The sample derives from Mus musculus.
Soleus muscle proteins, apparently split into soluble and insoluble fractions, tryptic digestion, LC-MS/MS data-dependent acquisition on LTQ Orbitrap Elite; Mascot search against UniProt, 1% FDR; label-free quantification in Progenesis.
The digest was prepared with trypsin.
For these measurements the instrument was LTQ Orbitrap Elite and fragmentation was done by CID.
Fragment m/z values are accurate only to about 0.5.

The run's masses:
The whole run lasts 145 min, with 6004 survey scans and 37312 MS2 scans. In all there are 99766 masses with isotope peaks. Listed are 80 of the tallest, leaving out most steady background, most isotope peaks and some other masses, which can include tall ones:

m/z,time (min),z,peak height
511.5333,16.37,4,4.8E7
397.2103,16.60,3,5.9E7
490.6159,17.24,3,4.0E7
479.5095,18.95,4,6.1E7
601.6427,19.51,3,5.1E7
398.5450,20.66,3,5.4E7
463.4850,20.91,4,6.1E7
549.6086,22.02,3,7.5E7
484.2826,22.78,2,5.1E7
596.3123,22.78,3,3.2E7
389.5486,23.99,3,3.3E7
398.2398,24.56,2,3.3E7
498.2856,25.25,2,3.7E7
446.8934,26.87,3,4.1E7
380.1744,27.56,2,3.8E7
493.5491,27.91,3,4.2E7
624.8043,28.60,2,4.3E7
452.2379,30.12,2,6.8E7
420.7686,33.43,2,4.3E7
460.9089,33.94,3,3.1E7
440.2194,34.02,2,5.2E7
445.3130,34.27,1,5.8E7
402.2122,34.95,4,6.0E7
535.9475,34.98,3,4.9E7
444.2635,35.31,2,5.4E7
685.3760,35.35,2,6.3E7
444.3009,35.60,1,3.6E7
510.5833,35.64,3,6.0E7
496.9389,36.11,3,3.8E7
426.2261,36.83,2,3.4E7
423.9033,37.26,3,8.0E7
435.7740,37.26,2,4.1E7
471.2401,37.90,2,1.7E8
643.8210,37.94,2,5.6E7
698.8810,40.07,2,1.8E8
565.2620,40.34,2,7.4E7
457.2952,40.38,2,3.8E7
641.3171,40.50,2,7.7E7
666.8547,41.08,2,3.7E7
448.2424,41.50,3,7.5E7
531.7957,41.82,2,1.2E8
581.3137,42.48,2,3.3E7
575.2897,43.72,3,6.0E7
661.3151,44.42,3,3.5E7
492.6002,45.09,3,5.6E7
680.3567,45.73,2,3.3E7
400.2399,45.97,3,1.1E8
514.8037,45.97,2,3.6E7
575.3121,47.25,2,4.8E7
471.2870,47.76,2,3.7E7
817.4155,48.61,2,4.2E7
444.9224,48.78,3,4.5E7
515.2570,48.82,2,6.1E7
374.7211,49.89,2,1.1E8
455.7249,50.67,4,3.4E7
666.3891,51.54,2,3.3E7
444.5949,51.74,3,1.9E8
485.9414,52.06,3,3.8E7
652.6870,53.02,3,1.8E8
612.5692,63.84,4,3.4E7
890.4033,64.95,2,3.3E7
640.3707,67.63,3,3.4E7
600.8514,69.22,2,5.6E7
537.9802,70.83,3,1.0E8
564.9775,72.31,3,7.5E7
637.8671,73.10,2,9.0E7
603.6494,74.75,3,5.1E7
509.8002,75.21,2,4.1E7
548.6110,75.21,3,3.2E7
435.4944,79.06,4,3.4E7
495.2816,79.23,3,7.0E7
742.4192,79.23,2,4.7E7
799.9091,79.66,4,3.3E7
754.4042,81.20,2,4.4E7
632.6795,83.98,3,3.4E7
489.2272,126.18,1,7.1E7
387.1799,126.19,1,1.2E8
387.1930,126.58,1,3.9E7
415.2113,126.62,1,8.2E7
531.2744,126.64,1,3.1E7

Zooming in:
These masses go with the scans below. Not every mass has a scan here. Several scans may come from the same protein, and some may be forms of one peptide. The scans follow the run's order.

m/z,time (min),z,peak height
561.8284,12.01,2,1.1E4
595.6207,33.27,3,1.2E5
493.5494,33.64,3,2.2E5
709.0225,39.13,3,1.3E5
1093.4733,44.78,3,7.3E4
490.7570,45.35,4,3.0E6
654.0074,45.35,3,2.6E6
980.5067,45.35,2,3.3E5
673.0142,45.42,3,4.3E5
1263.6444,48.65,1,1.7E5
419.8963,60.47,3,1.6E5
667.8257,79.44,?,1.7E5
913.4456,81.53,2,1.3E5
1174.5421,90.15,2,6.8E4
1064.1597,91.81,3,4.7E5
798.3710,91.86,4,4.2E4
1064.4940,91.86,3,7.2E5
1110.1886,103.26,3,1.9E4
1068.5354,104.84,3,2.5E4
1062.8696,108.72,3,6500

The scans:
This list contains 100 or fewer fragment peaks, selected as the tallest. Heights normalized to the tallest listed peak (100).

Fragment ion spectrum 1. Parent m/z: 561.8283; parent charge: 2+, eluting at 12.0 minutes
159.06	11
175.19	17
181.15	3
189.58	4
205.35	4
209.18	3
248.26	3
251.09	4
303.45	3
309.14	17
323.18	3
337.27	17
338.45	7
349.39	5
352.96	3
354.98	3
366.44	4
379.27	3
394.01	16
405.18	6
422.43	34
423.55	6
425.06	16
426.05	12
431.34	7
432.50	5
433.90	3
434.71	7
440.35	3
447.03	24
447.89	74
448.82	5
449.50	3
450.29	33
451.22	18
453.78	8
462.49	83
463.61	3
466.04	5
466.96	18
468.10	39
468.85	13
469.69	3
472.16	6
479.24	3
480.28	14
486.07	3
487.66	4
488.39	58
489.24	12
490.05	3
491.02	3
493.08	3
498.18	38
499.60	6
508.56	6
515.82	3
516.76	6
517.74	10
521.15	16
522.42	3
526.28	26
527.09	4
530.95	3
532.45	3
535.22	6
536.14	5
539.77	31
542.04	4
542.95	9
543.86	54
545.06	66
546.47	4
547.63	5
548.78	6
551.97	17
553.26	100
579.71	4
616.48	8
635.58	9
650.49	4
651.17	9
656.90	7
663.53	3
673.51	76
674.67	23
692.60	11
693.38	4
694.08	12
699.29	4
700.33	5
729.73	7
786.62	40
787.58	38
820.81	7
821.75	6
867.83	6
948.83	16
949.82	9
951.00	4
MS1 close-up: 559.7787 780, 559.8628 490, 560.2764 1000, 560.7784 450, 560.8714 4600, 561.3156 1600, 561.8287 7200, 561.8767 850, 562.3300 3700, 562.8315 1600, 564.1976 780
Fragment ions:
- 175.19: y1 +R
- 431.34: y4 +GAK
- 488.39: y5 +G
- 673.51: y6 +K[Carbamidomethyl]
- 786.62: y7 +L
- 394.01: y7^2
- 462.49: y8^2 +H
- 498.18: y9^2 +A
- 337.27: b4
- 450.29: b5 +L
- 635.58: b6 +K[Carbamidomethyl]
- 692.60: b7 +G
- 553.26: precursor-H2O^2
- 489.24: y5 M+1
- 674.67: y6 M+1
Peptide call: AGAHLK[Carbamidomethyl]GGAKR
Match confidence: tentative
Runners-up: AGAHLKGGAK[Carbamidomethyl]R (doubtful)

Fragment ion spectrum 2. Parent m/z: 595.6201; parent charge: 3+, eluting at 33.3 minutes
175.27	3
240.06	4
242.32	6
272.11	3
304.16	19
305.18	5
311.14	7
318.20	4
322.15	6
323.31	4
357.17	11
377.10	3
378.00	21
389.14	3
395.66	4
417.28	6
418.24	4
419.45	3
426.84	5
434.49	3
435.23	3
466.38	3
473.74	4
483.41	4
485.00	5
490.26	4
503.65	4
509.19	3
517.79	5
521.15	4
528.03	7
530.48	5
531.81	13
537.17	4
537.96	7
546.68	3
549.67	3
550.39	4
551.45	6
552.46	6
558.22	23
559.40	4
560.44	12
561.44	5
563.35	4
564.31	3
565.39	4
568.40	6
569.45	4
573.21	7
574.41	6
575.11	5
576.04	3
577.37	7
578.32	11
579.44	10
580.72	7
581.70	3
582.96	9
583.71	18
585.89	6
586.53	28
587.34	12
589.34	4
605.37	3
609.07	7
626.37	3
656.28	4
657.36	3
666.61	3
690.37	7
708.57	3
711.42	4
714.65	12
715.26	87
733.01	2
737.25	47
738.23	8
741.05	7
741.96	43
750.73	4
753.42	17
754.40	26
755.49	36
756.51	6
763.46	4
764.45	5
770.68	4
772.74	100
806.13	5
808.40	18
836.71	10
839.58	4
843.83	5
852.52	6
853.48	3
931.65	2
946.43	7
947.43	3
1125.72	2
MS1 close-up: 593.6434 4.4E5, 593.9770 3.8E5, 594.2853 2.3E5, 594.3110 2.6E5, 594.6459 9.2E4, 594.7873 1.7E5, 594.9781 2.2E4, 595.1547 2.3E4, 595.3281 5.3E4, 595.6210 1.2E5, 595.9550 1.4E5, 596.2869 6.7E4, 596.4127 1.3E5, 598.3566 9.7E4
Fragment ions:
- 175.27: y1 +R
- 304.16: y2 +E
- 605.37: y4 +WD
- 946.43: y7 +PED
- 715.26: y12^2
- 772.74: y13^2 +D
- 836.71: y14^2 +K
- 558.22: y14^3
- 242.32: b2 +IK
- 357.17: b3 +D
- 711.42: b7
- 839.58: b8 +K
- 947.43: y7 M+1
Peptide call: IKDPDAAKPEDWDER
Match confidence: confident

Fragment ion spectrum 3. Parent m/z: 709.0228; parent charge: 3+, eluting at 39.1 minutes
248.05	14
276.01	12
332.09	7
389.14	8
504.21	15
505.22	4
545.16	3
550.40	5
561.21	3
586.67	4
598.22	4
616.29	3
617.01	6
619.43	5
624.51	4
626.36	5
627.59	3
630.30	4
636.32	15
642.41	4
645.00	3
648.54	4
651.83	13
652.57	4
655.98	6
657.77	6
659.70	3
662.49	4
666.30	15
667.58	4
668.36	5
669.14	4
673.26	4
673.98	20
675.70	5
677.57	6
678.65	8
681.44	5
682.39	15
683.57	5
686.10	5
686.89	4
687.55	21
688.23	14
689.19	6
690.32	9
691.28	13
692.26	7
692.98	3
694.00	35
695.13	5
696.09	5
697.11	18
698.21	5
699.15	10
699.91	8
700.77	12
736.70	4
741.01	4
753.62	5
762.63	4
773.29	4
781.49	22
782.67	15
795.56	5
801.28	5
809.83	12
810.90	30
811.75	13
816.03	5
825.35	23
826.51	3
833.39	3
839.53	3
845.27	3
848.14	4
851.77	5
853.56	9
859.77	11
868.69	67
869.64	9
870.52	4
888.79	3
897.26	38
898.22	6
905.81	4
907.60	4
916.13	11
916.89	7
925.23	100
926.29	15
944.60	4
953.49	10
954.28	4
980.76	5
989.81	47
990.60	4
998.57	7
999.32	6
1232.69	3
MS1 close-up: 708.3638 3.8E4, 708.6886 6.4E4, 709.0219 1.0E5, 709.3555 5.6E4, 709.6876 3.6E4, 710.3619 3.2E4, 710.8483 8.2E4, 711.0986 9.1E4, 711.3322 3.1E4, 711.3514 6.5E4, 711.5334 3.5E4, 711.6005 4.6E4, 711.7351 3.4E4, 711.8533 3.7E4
Fragment ions:
- 276.01: y2 +EK
- 504.21: y4 +DL
- 561.21: y5 +G
- 795.56: y14^2
- 682.39: b6
- 781.49: b7 +V
- 700.77: b13^2
- 810.90: b15^2 +YG
- 868.69: b16^2 +D
- 925.23: b17^2 +L
- 989.81: b18^2 +E
- 853.56: y7-H2O
- 916.13: b17-H2O^2
- 859.77: y15^2 or b16-H2O^2
- 505.22: y4 M+1
- 683.57: b6 M+1
Peptide call: SDFGKFVLSSGKFYGDLEK as its M+1 isotope
Match confidence: fairly confident

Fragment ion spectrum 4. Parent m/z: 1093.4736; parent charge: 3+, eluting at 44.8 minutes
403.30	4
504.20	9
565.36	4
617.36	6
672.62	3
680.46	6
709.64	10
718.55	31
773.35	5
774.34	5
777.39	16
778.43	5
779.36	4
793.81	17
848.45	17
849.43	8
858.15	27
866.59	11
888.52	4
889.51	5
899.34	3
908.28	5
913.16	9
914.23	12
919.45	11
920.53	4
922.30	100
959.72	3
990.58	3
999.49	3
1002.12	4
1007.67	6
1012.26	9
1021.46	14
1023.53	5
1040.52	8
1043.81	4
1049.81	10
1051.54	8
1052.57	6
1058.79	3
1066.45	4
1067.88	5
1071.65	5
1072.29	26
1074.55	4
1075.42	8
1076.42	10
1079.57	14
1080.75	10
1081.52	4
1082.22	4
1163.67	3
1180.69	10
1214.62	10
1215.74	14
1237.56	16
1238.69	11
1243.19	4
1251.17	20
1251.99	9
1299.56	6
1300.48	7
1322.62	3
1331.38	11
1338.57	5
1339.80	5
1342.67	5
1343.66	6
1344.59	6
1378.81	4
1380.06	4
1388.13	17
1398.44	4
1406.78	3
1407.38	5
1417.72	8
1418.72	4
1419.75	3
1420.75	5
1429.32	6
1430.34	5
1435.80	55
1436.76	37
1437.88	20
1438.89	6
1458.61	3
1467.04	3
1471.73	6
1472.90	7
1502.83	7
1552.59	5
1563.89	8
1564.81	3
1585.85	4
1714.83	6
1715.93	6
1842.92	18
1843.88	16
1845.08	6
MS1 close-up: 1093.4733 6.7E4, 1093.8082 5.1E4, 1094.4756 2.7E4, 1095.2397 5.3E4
Fragment ions:
- 403.30: y4
- 504.20: y5 +T
- 617.36: y6 +I
- 777.39: y7 +C[Carbamidomethyl]
- 848.45: y8 +A
- 919.45: y9 +A
- 1079.57: y10 +C[Carbamidomethyl]
- 1180.69: y11 +T
- 1237.56: y12 +G
- 1338.57: y13 +T
- 1435.80: y14 +P
- 718.55: y14^2
- 1563.89: y15 +Q
- 1299.56: y23^2
- 1406.78: y25^2 +VD
- 565.36: b6
- 680.46: b7 +D
- 888.52: b9 +AH
- 1051.54: b10 +Y
- 1214.62: b11 +Y
- 1343.66: b12 +E
- 1471.73: b13 +Q
- 1585.85: b14 +N
- 793.81: b14^2
- 1714.83: b15 +E
- 858.15: b15^2
- 1842.92: b16 +Q
- 922.30: b16^2
- 1049.81: b19^2 +PTG
- 1215.74: b22^2 +TC[Carbamidomethyl]A
- 1251.17: b23^2 +A
- 1331.38: b24^2 +C[Carbamidomethyl]
- 1417.72: y14-H2O
- 913.16: b16-H2O^2
- 1012.26: b18-H2O^2
- 778.43: y7 M+1
- 849.43: y8 M+1
- 920.53: y9 M+1
- 1052.57: b10 M+1
- 1080.75: y10 M+1
- 1238.69: y12 M+1
- 1344.59: b12 M+1
- 1436.76: y14 M+1
- 1472.90: b13 M+1
- 1564.81: y15 M+1
- 1715.93: b15 M+1
- 1843.88: b16 M+1
Peptide call: AADAHVDAHYYEQNEQPTGTC[Carbamidomethyl]AAC[Carbamidomethyl]ITGGNR as its M+1 isotope
Match confidence: doubtful
Runners-up: AADAHVDAHYYEQN[Deamidated]EQPTGTC[Carbamidomethyl]AAC[Carbamidomethyl]ITGGNR (doubtful); AADAHVDAHYYEQ[Deamidated]NEQPTGTC[Carbamidomethyl]AAC[Carbamidomethyl]ITGGNR (doubtful); AADAHVDAHYYEQNEQ[Deamidated]PTGTC[Carbamidomethyl]AAC[Carbamidomethyl]ITGGNR (doubtful)

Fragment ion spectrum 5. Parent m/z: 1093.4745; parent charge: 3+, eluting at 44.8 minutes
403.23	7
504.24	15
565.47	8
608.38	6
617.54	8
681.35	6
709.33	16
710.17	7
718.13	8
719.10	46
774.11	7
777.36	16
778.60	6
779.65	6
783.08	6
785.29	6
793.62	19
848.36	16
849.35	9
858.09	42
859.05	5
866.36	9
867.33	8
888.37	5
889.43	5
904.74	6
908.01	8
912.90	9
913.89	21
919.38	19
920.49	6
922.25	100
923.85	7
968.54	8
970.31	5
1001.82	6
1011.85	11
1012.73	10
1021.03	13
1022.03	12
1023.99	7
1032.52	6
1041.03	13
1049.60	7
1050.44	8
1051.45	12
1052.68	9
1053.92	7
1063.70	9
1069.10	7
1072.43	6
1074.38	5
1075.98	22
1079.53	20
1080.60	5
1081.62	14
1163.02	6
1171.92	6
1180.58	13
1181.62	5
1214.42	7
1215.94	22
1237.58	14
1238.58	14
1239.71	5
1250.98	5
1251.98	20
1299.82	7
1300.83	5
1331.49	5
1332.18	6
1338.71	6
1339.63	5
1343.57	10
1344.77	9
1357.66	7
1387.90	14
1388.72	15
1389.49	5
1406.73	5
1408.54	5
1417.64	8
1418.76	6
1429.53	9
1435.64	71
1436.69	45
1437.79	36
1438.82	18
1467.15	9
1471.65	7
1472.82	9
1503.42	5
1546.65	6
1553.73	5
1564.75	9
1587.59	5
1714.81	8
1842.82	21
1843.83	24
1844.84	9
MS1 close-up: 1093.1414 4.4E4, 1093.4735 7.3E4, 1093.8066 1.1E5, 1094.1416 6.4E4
Fragment ions:
- 403.23: y4
- 504.24: y5 +T
- 777.36: y7 +C[Carbamidomethyl]I
- 848.36: y8 +A
- 919.38: y9 +A
- 1079.53: y10 +C[Carbamidomethyl]
- 1180.58: y11 +T
- 1237.58: y12 +G
- 1338.71: y13 +T
- 1435.64: y14 +P
- 1032.52: y19^2
- 1406.73: y25^2
- 888.37: b9
- 1051.45: b10 +Y
- 1214.42: b11 +Y
- 1343.57: b12 +E
- 1471.65: b13 +Q
- 793.62: b14^2 +N
- 1714.81: b15 +E
- 858.09: b15^2
- 1842.82: b16 +Q
- 922.25: b16^2
- 970.31: b17^2 +P
- 1021.03: b18^2 +T
- 1049.60: b19^2 +G
- 1215.94: b22^2 +TC[Carbamidomethyl]A
- 1250.98: b23^2 +A
- 1387.90: b25^2 +C[Carbamidomethyl]I
- 1417.64: y14-H2O
- 1546.65: y15-NH3
- 912.90: b16-H2O^2
- 1011.85: b18-H2O^2
- 849.35: y8 M+1
- 920.49: y9 M+1
- 1080.60: y10 M+1
- 1181.62: y11 M+1
- 1238.58: y12 M+1
- 1339.63: y13 M+1
- 1418.76: y14-H2O M+1
- 1436.69: y14 M+1
- 1843.83: b16 M+1
Peptide call: AADAHVDAHYYEQNEQPTGTC[Carbamidomethyl]AAC[Carbamidomethyl]ITGGNR as its M+1 isotope
Match confidence: leaning
Runners-up: AADAHVDAHYYEQNEQ[Deamidated]PTGTC[Carbamidomethyl]AAC[Carbamidomethyl]ITGGNR (doubtful)

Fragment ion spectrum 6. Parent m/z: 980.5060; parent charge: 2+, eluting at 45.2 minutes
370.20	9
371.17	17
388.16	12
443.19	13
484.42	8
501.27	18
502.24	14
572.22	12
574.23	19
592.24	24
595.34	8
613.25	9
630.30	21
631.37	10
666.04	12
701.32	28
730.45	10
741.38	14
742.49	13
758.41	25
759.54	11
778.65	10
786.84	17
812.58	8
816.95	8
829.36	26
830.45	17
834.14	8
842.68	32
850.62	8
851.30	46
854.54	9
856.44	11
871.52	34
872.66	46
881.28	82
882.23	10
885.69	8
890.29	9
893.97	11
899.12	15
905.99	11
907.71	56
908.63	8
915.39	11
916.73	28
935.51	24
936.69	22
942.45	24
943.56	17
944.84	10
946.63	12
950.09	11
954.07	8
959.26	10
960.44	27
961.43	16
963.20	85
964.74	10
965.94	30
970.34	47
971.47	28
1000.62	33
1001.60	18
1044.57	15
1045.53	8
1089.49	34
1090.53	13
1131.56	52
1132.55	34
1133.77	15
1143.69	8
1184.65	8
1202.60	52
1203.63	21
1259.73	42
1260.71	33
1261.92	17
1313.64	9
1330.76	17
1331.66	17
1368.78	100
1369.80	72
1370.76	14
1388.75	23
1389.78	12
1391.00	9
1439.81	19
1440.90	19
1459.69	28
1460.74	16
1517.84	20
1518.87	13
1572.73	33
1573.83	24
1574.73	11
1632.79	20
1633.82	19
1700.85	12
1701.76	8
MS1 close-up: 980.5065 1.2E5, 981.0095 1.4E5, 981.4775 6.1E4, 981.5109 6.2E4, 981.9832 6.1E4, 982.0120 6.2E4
Fragment ions:
- 388.16: y3 +QLK
- 501.27: y4 +I
- 630.30: y5 +E
- 758.41: y6 +Q
- 871.52: y7 +I
- 1000.62: y8 +E
- 1131.56: y9 +M
- 1259.73: y10 +K
- 1388.75: y11 +E
- 1517.84: y12 +E
- 1632.79: y13 +D
- 816.95: y13^2
- 881.28: y14^2 +K
- 443.19: b4
- 572.22: b5 +E
- 701.32: b6 +E
- 829.36: b7 +K
- 960.44: b8 +M
- 1089.49: b9 +E
- 1202.60: b10 +I
- 1330.76: b11 +Q
- 1459.69: b12 +E
- 1572.73: b13 +I
- 1700.85: b14 +Q
- 907.71: b15^2 +L
- 741.38: y6-NH3
- 854.54: y7-NH3
- 812.58: b7-NH3
- 942.45: b8-H2O
- 1184.65: b10-H2O
- 1313.64: b11-NH3
- 631.37: y5 M+1
- 830.45: b7 M+1
- 943.56: b8-H2O M+1
- 961.43: b8 M+1
- 1001.60: y8 M+1
- 1090.53: b9 M+1
- 1132.55: y9 M+1
- 1203.63: b10 M+1
- 1260.71: y10 M+1
- 1331.66: b11 M+1
- 1389.78: y11 M+1
- 1460.74: b12 M+1
- 1518.87: y12 M+1
- 1573.83: b13 M+1
- 1633.82: y13 M+1
- 1701.76: b14 M+1
Peptide call: AQKDEEKMEIQEIQLK
Match confidence: confident

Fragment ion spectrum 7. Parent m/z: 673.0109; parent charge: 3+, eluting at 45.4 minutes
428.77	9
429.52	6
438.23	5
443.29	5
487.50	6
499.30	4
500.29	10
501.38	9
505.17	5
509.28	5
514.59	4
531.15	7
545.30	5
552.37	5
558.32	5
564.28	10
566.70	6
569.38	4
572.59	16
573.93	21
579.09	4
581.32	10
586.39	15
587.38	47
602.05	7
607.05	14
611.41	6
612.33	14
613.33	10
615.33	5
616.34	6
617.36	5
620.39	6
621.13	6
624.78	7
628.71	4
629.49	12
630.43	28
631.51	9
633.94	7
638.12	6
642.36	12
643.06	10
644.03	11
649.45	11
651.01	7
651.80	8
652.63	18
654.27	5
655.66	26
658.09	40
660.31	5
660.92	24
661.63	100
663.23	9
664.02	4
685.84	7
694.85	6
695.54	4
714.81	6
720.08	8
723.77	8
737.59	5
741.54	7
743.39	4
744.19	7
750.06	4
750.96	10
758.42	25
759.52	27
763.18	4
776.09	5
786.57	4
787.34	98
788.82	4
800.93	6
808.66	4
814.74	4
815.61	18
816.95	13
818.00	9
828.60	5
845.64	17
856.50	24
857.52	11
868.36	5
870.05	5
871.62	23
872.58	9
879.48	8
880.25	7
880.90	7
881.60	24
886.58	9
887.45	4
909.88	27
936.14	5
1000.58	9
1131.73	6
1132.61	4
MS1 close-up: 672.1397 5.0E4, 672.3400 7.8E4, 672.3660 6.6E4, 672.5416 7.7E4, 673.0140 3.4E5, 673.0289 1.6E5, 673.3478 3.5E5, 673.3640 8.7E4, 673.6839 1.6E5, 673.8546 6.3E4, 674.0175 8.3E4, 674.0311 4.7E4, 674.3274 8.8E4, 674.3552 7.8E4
Fragment ions:
- 871.62: y7
- 1000.58: y8 +E
- 1131.73: y9 +M
- 816.95: y13^2
- 500.29: b4
- 629.49: b5 +E
- 886.58: b7 +EK
- 509.28: b8^2 +M
- 573.93: b9^2 +E
- 815.61: b13^2
- 879.48: b14^2 +Q
- 612.33: b5-NH3
- 758.42: b6 or y6
- 872.58: y7 M+1
- 887.45: b7 M+1
- 1132.61: y9 M+1
Peptide call: [Carbamidomethyl]-AQKDEEKMEIQEIQLK
Match confidence: doubtful
Runners-up: AQK[Carbamidomethyl]DEEKMEIQEIQLK (doubtful)

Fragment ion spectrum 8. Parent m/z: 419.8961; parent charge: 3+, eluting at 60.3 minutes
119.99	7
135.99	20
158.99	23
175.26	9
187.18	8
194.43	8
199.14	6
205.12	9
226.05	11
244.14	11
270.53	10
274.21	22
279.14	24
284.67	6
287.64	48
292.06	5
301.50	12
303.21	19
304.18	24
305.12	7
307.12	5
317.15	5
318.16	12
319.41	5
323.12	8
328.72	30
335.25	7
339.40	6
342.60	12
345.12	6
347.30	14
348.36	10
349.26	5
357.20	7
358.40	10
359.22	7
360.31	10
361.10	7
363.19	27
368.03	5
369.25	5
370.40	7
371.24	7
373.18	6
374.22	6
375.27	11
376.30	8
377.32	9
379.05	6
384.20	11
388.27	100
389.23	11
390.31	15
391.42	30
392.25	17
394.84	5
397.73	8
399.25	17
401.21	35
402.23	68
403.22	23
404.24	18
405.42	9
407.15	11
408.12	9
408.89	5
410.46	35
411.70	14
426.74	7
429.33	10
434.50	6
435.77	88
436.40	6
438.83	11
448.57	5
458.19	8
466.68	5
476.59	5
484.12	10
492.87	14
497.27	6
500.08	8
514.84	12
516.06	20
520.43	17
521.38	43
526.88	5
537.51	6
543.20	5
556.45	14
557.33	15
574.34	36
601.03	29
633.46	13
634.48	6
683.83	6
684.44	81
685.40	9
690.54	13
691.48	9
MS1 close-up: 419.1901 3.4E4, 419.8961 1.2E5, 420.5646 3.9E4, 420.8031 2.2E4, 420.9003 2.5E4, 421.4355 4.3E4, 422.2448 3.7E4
Fragment ions:
- 175.26: y1 +R
- 274.21: y2 +V
- 287.64: y5^2 +GEI
- 435.77: y8^2 +ALL
- 388.27: b3 +EEE
- 492.87: b9^2
- 389.23: b3 M+1
Peptide call: EEEALLGEIVR
Match confidence: tentative
Runners-up: AQFIPGQQAAAR (doubtful)

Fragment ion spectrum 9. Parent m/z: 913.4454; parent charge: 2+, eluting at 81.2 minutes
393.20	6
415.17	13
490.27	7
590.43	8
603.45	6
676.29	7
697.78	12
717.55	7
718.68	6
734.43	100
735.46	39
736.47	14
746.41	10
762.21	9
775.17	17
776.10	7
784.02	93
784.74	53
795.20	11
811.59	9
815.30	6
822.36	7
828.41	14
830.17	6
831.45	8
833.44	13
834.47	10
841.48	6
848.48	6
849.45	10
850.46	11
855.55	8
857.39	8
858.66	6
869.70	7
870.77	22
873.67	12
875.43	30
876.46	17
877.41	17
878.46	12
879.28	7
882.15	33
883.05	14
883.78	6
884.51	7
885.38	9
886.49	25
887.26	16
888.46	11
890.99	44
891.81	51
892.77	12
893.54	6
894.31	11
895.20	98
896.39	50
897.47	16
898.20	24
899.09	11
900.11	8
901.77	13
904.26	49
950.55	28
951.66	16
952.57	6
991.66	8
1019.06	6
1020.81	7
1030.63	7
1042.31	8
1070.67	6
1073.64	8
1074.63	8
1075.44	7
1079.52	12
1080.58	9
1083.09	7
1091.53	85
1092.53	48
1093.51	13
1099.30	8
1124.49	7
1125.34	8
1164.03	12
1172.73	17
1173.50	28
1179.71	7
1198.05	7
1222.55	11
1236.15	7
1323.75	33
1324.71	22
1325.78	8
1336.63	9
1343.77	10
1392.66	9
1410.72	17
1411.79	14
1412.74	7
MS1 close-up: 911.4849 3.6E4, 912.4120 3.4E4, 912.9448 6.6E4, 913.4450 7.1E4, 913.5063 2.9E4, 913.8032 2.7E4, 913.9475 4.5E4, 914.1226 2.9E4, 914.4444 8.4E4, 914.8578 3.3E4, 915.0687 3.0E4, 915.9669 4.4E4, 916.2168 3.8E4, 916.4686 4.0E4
Fragment ions:
- 490.27: y4
- 603.45: y5 +L
- 734.43: y6 +M
- 849.45: y7 +D
- 950.55: y8 +T
- 1079.52: y9 +E
- 1323.75: y11 +PF
- 1410.72: y12 +S
- 784.02: y13^2 +R
- 841.48: y14^2 +D
- 1336.63: b11
- 717.55: y6-NH3
- 831.45: y7-H2O
- 848.48: a7
- 904.26: precursor-H2O^2
- 735.46: y6 M+1
- 951.66: y8 M+1
- 1080.58: y9 M+1
- 1324.71: y11 M+1
- 1411.79: y12 M+1
Peptide call: [Carbamyl]-TDRSPFETDMLTLTR
Match confidence: leaning

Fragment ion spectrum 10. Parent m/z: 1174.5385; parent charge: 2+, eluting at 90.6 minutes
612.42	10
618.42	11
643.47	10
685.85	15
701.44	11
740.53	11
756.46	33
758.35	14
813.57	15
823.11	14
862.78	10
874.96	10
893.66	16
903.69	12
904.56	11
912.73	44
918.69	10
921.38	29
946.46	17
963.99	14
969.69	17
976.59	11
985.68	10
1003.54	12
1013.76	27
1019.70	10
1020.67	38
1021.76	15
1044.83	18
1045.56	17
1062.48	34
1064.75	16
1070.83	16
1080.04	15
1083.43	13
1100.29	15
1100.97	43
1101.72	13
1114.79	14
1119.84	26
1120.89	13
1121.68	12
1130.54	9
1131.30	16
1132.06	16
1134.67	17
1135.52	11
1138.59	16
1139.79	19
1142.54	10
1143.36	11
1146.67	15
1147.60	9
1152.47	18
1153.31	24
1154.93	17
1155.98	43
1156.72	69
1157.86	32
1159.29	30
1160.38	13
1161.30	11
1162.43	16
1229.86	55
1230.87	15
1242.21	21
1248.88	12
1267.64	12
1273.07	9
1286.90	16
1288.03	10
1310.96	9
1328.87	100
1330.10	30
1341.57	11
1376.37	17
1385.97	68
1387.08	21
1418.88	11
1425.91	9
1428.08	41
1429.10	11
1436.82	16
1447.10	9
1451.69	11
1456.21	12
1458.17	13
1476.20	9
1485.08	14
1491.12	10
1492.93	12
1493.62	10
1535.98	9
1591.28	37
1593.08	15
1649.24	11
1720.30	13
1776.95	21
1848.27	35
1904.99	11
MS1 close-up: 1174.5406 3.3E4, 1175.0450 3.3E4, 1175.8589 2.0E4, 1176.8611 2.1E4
Fragment ions:
- 756.46: y6
- 912.73: y8 +GV
- 1013.76: y9 +T
- 1100.97: y10 +S
- 1229.86: y11 +E
- 1328.87: y12 +V
- 1428.08: y13 +V
- 1848.27: y17
- 1020.67: b9
- 1119.84: b10 +V
- 1248.88: b11 +E
- 1436.82: b13 +ST
- 1593.08: b15 +GV
- 740.53: b7-H2O
- 903.69: b8-H2O
- 1418.88: b13-H2O
- 893.66: a8
- 1021.76: b9 M+1
- 1120.89: b10 M+1
- 1429.10: y13 M+1
Peptide call: [Carbamidomethyl]-WGEAGAEYVVESTGVFTTMEK
Match confidence: tentative
Runners-up: WGEAGAE[Carbamidomethyl]YVVESTGVFTTMEK (doubtful)

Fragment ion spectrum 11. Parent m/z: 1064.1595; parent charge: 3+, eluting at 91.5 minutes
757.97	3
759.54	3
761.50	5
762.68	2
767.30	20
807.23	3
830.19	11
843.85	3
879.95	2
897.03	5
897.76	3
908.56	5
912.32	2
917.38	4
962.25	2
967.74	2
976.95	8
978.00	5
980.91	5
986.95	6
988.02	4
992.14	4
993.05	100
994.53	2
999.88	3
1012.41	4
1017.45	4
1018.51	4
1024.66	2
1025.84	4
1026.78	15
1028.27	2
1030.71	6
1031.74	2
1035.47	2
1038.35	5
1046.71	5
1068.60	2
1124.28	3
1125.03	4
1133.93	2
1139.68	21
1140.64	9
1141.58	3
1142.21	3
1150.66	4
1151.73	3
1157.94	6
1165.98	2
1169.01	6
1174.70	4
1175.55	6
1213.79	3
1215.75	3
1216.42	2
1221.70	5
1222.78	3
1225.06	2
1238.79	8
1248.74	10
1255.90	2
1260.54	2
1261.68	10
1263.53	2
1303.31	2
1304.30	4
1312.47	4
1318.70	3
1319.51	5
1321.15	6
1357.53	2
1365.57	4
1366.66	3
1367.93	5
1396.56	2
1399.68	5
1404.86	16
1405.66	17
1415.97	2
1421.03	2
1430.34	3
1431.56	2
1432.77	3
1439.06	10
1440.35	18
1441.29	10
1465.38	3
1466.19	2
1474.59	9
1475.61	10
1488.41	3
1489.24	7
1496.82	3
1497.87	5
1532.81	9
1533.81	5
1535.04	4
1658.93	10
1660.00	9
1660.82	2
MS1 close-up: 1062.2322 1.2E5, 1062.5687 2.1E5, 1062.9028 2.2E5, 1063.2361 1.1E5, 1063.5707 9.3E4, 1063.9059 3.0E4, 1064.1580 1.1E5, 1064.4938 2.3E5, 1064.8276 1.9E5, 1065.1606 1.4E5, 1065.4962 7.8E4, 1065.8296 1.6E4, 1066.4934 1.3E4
Fragment ions:
- 761.50: y7
- 908.56: y8 +F
- 1068.60: y9 +C[Carbamidomethyl]
- 1139.68: y10 +A
- 1238.79: y11 +V
- 1658.93: y14 +PYC[Carbamidomethyl]
- 830.19: y14^2
- 1404.86: y24^2
- 1440.35: y25^2 +A
- 1532.81: b14
- 767.30: b14^2
- 976.95: b17^2 +PYC[Carbamidomethyl]
- 1026.78: b18^2 +V
- 1439.06: b25^2
- 1474.59: b26^2 +A
- 762.68: y7 M+1
- 1140.64: y10 M+1
- 1533.81: b14 M+1
- 1660.00: y14 M+1
Peptide call: TPLAGQQFTSRDDDPYC[Carbamidomethyl]VAC[Carbamidomethyl]FGELFAPK
Match confidence: confident

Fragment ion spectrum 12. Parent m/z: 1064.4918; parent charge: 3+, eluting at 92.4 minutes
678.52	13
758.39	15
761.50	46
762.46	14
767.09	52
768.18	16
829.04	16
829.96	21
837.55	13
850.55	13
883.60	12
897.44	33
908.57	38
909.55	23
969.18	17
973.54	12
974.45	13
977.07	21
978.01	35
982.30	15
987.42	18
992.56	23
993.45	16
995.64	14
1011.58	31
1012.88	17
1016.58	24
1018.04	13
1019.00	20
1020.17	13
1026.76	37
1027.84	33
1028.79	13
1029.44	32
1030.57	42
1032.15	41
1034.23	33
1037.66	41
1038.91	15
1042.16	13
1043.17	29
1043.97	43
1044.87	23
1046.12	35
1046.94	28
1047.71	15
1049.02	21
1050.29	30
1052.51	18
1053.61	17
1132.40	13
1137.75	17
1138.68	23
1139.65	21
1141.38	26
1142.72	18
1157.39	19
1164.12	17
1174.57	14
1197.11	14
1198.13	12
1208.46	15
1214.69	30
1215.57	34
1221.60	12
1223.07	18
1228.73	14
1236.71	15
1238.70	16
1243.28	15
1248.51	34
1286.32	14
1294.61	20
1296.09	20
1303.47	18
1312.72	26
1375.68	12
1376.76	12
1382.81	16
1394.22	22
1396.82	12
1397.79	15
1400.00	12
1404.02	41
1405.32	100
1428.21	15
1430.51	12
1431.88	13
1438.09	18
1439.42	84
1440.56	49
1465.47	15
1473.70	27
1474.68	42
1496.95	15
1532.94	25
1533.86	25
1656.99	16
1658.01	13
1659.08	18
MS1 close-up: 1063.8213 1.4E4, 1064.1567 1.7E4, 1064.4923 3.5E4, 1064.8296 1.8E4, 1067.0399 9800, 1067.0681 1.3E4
Relative to scan 11, the neutral mass is about 1.00 Da heavier. The peaks in common include that scan's b25^2, b26^2, y7, y8, y11, y14^2 and y24^2.
Fragment ions:
- 761.50: y7
- 908.57: y8 +F
- 1238.70: y11 +VAC[Carbamidomethyl]
- 829.96: y14^2 +PYC[Carbamidomethyl]
- 1174.57: y20^2
- 1248.51: y21^2 +F
- 1312.72: y22^2 +Q[Deamidated]
- 1376.76: y23^2 +Q
- 1405.32: y24^2 +G
- 897.44: b16^2
- 1142.72: b20^2
- 1439.42: b25^2
- 1474.68: b26^2 +A
- 762.46: y7 M+1
- 909.55: y8 M+1
Peptide call: TPLAGQQ[Deamidated]FTSRDDDPYC[Carbamidomethyl]VAC[Carbamidomethyl]FGELFAPK
Match confidence: tentative
Runners-up: TPLAGQ[Deamidated]QFTSRDDDPYC[Carbamidomethyl]VAC[Carbamidomethyl]FGELFAPK (doubtful)

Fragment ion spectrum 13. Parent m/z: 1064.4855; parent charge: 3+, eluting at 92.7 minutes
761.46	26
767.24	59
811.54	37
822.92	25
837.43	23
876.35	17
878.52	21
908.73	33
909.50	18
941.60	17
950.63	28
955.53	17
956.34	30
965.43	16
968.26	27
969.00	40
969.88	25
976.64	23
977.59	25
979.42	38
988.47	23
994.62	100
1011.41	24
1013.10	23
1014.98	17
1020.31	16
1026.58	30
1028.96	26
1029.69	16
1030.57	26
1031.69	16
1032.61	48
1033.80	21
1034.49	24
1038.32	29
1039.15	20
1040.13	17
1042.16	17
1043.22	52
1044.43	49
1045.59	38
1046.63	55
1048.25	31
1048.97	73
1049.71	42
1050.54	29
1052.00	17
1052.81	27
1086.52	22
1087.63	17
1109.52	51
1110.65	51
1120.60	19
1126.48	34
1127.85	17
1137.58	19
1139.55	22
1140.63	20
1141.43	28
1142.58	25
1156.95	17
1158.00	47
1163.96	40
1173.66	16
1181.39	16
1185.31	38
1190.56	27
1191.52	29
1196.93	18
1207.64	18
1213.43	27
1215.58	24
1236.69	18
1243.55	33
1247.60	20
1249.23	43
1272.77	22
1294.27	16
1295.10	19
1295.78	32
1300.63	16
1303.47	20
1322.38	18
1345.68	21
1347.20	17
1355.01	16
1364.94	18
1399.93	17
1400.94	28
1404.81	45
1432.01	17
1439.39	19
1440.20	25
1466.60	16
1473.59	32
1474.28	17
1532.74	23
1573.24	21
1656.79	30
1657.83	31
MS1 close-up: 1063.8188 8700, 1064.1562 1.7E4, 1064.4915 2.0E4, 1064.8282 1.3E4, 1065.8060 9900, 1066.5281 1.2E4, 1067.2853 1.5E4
Fragment ions:
- 761.46: y7
- 908.73: y8 +F
- 1139.55: y10 +AC[Carbamidomethyl]
- 1404.81: y24^2
- 1440.20: y25^2 +A
- 1532.74: b14
- 767.24: b14^2
- 1026.58: b18^2
- 1215.58: b21^2 +AC[Carbamidomethyl]F
- 1474.28: b26^2
- 1140.63: y10 M+1
Peptide call: TPLAGQQFTSRDDDPYC[Carbamidomethyl]VAC[Carbamidomethyl]FGELFAPK as its M+1 isotope
Match confidence: doubtful
Runners-up: TPLAGQ[Deamidated]QFTSRDDDPYC[Carbamidomethyl]VAC[Carbamidomethyl]FGELFAPK (doubtful); TPLAGQQ[Deamidated]FTSRDDDPYC[Carbamidomethyl]VAC[Carbamidomethyl]FGELFAPK (doubtful)

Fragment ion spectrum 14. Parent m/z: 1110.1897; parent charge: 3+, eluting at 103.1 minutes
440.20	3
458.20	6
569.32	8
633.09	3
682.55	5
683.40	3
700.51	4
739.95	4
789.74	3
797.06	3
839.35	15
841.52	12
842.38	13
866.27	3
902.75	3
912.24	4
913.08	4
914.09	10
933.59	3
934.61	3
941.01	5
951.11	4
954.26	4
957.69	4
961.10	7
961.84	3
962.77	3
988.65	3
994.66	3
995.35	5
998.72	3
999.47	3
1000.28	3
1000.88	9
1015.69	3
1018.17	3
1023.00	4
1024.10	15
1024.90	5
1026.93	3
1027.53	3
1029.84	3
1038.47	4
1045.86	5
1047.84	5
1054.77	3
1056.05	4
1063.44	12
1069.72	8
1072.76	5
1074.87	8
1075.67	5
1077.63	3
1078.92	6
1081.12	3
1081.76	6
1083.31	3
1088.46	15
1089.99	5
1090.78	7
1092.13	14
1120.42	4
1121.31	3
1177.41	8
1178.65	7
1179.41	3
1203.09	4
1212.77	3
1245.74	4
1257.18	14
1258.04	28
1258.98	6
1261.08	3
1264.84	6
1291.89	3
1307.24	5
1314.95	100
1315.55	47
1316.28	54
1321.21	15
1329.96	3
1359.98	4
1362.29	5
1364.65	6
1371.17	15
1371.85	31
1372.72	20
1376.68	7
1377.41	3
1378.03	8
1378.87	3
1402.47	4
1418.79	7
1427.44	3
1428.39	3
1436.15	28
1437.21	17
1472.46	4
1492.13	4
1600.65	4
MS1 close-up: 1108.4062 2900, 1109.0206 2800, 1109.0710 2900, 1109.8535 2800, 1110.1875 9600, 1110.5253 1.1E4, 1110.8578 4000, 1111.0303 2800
Fragment ions:
- 1264.84: y11
- 839.35: y15^2
- 913.08: y16^2 +F
- 1257.18: y22^2
- 1314.95: y23^2 +D
- 1371.17: y24^2 +I
- 1436.15: y25^2 +E
- 458.20: b4
- 440.20: b4-H2O
- 1315.55: b11-H2O
Peptide call: EEAQEIDC[Carbamidomethyl]NDEAVFQAVDFSLKQFNPGVK as its M+1 isotope
Match confidence: fairly confident

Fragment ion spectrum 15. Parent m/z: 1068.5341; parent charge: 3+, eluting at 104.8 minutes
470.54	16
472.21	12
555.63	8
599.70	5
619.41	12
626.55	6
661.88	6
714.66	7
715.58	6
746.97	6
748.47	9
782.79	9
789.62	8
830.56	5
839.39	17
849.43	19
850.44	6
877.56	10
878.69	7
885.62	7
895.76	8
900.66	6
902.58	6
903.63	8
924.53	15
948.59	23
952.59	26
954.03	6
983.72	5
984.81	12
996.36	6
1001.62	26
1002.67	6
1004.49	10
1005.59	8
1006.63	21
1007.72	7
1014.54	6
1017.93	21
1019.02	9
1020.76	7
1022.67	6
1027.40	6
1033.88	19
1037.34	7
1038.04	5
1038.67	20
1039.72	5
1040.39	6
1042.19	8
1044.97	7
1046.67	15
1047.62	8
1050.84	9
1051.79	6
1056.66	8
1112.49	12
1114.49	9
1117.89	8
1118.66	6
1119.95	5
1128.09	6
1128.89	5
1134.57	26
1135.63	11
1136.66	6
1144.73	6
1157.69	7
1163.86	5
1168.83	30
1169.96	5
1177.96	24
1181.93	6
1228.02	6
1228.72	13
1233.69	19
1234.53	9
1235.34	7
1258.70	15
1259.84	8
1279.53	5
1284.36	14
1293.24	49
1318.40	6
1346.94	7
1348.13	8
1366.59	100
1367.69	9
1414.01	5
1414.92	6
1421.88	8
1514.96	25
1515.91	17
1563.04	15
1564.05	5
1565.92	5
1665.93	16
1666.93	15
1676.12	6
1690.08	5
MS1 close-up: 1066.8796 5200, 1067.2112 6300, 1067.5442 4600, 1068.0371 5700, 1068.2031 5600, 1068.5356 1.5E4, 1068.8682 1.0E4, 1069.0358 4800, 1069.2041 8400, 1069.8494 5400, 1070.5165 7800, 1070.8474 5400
Fragment ions:
- 619.41: y5
- 748.47: y6 +E
- 849.43: y7 +T
- 948.59: y8 +V
- 1168.83: y10 +GY
- 782.79: b16^2
- 839.39: b17^2 +I
- 895.76: b18^2 +L
- 952.59: b20^2 +GG
- 1046.67: b22^2 +MG
- 1177.96: b24^2 +YV
- 1414.92: b28^2
- 1514.96: b30^2 +AE
- 1421.88: y27-H2O^2
- 1233.69: b13-H2O
- 472.21: b5 or y4
- 1366.59: y26^2 or b27^2
- 850.44: y7 M+1
- 1169.96: y10 M+1
- 1234.53: b13-H2O M+1
Peptide call: LAASEAATAISHQAIQILGGMGYVTEM[Oxidation]PAER as its M+1 isotope
Match confidence: fairly confident

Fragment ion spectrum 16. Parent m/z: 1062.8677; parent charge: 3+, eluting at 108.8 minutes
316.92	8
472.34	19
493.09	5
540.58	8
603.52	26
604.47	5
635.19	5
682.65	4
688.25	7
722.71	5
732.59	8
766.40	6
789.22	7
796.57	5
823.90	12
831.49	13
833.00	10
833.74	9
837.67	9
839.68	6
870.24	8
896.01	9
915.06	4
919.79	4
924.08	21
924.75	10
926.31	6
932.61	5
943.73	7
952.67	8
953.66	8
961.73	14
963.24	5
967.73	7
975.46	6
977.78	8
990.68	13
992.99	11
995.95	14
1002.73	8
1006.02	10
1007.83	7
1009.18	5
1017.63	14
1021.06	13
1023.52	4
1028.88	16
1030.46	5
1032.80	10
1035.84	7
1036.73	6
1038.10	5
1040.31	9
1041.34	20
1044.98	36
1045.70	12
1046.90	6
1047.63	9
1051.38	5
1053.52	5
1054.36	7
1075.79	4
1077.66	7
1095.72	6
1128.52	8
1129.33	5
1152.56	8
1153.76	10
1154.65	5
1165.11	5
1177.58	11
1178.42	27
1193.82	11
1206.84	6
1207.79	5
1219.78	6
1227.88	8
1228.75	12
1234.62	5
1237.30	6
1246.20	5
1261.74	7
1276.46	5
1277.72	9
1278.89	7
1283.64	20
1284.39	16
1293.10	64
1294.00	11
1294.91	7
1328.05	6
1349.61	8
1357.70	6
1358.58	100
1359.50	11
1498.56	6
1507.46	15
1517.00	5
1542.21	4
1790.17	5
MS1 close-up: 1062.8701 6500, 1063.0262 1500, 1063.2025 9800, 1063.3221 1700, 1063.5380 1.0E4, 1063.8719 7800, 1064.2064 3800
Fragment ions:
- 603.52: y5
- 732.59: y6 +E
- 932.61: y8 +VT
- 1152.56: y10 +GY
- 1283.64: y11 +M
- 1032.80: y19^2
- 1790.17: b18
- 952.67: b20^2 +GG
- 1128.52: b23^2 +MGY
- 1177.58: b24^2 +V
- 1293.10: b26^2 +TE
- 1077.66: y9-H2O
- 1234.62: b13-NH3
- 472.34: y4 or b5
- 924.08: b19^2 or y17-H2O^2
- 1358.58: y26^2 or b27^2
- 604.47: y5 M+1
Peptide call: LAASEAATAISHQAIQILGGMGYVTEMPAER
Match confidence: fairly confident

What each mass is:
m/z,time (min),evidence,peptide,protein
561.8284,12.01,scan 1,AGAHLK[Carbamidomethyl]GGAKR (uncertain),"Gapdh, if the peptide is right"
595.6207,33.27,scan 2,IKDPDAAKPEDWDER,Calr
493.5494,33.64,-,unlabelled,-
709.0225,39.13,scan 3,SDFGKFVLSSGKFYGDLEK as its M+1 isotope,Calr
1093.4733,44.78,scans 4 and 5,AADAHVDAHYYEQNEQPTGTC[Carbamidomethyl]AAC[Carbamidomethyl]ITGGNR as its M+1 isotope (uncertain),"Adk, if the peptide is right"
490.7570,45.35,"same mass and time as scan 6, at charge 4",AQKDEEKMEIQEIQLK,Tpm1
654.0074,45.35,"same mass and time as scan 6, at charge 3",AQKDEEKMEIQEIQLK,Tpm1
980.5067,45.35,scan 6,AQKDEEKMEIQEIQLK,Tpm1
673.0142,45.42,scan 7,[Carbamidomethyl]-AQKDEEKMEIQEIQLK (only a guess),"Tpm1, if the peptide is right"
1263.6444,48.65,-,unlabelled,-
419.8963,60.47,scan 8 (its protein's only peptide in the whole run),EEEALLGEIVR (only a guess),"Rasip1, if the peptide is right (rests on one peptide)"
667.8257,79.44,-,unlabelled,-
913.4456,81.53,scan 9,[Carbamyl]-TDRSPFETDMLTLTR (uncertain),"Fbp2, if the peptide is right"
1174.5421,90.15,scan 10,[Carbamidomethyl]-WGEAGAEYVVESTGVFTTMEK (uncertain),"Gapdh, if the peptide is right"
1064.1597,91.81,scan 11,TPLAGQQFTSRDDDPYC[Carbamidomethyl]VAC[Carbamidomethyl]FGELFAPK,Fhl3
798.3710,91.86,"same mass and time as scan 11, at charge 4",TPLAGQQFTSRDDDPYC[Carbamidomethyl]VAC[Carbamidomethyl]FGELFAPK,Fhl3
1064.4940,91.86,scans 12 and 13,TPLAGQQ[Deamidated]FTSRDDDPYC[Carbamidomethyl]VAC[Carbamidomethyl]FGELFAPK (uncertain),"Fhl3, if the peptide is right"
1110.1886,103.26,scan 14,EEAQEIDC[Carbamidomethyl]NDEAVFQAVDFSLKQFNPGVK as its M+1 isotope,Kng1
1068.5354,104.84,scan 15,LAASEAATAISHQAIQILGGMGYVTEM[Oxidation]PAER as its M+1 isotope,Acads
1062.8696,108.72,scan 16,LAASEAATAISHQAIQILGGMGYVTEMPAER,Acads

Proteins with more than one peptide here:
- Scans 2 and 3: 2 peptides of Calreticulin (Calr, P14211). These scans cover residues 44-62 and 208-222 of its 416 residues.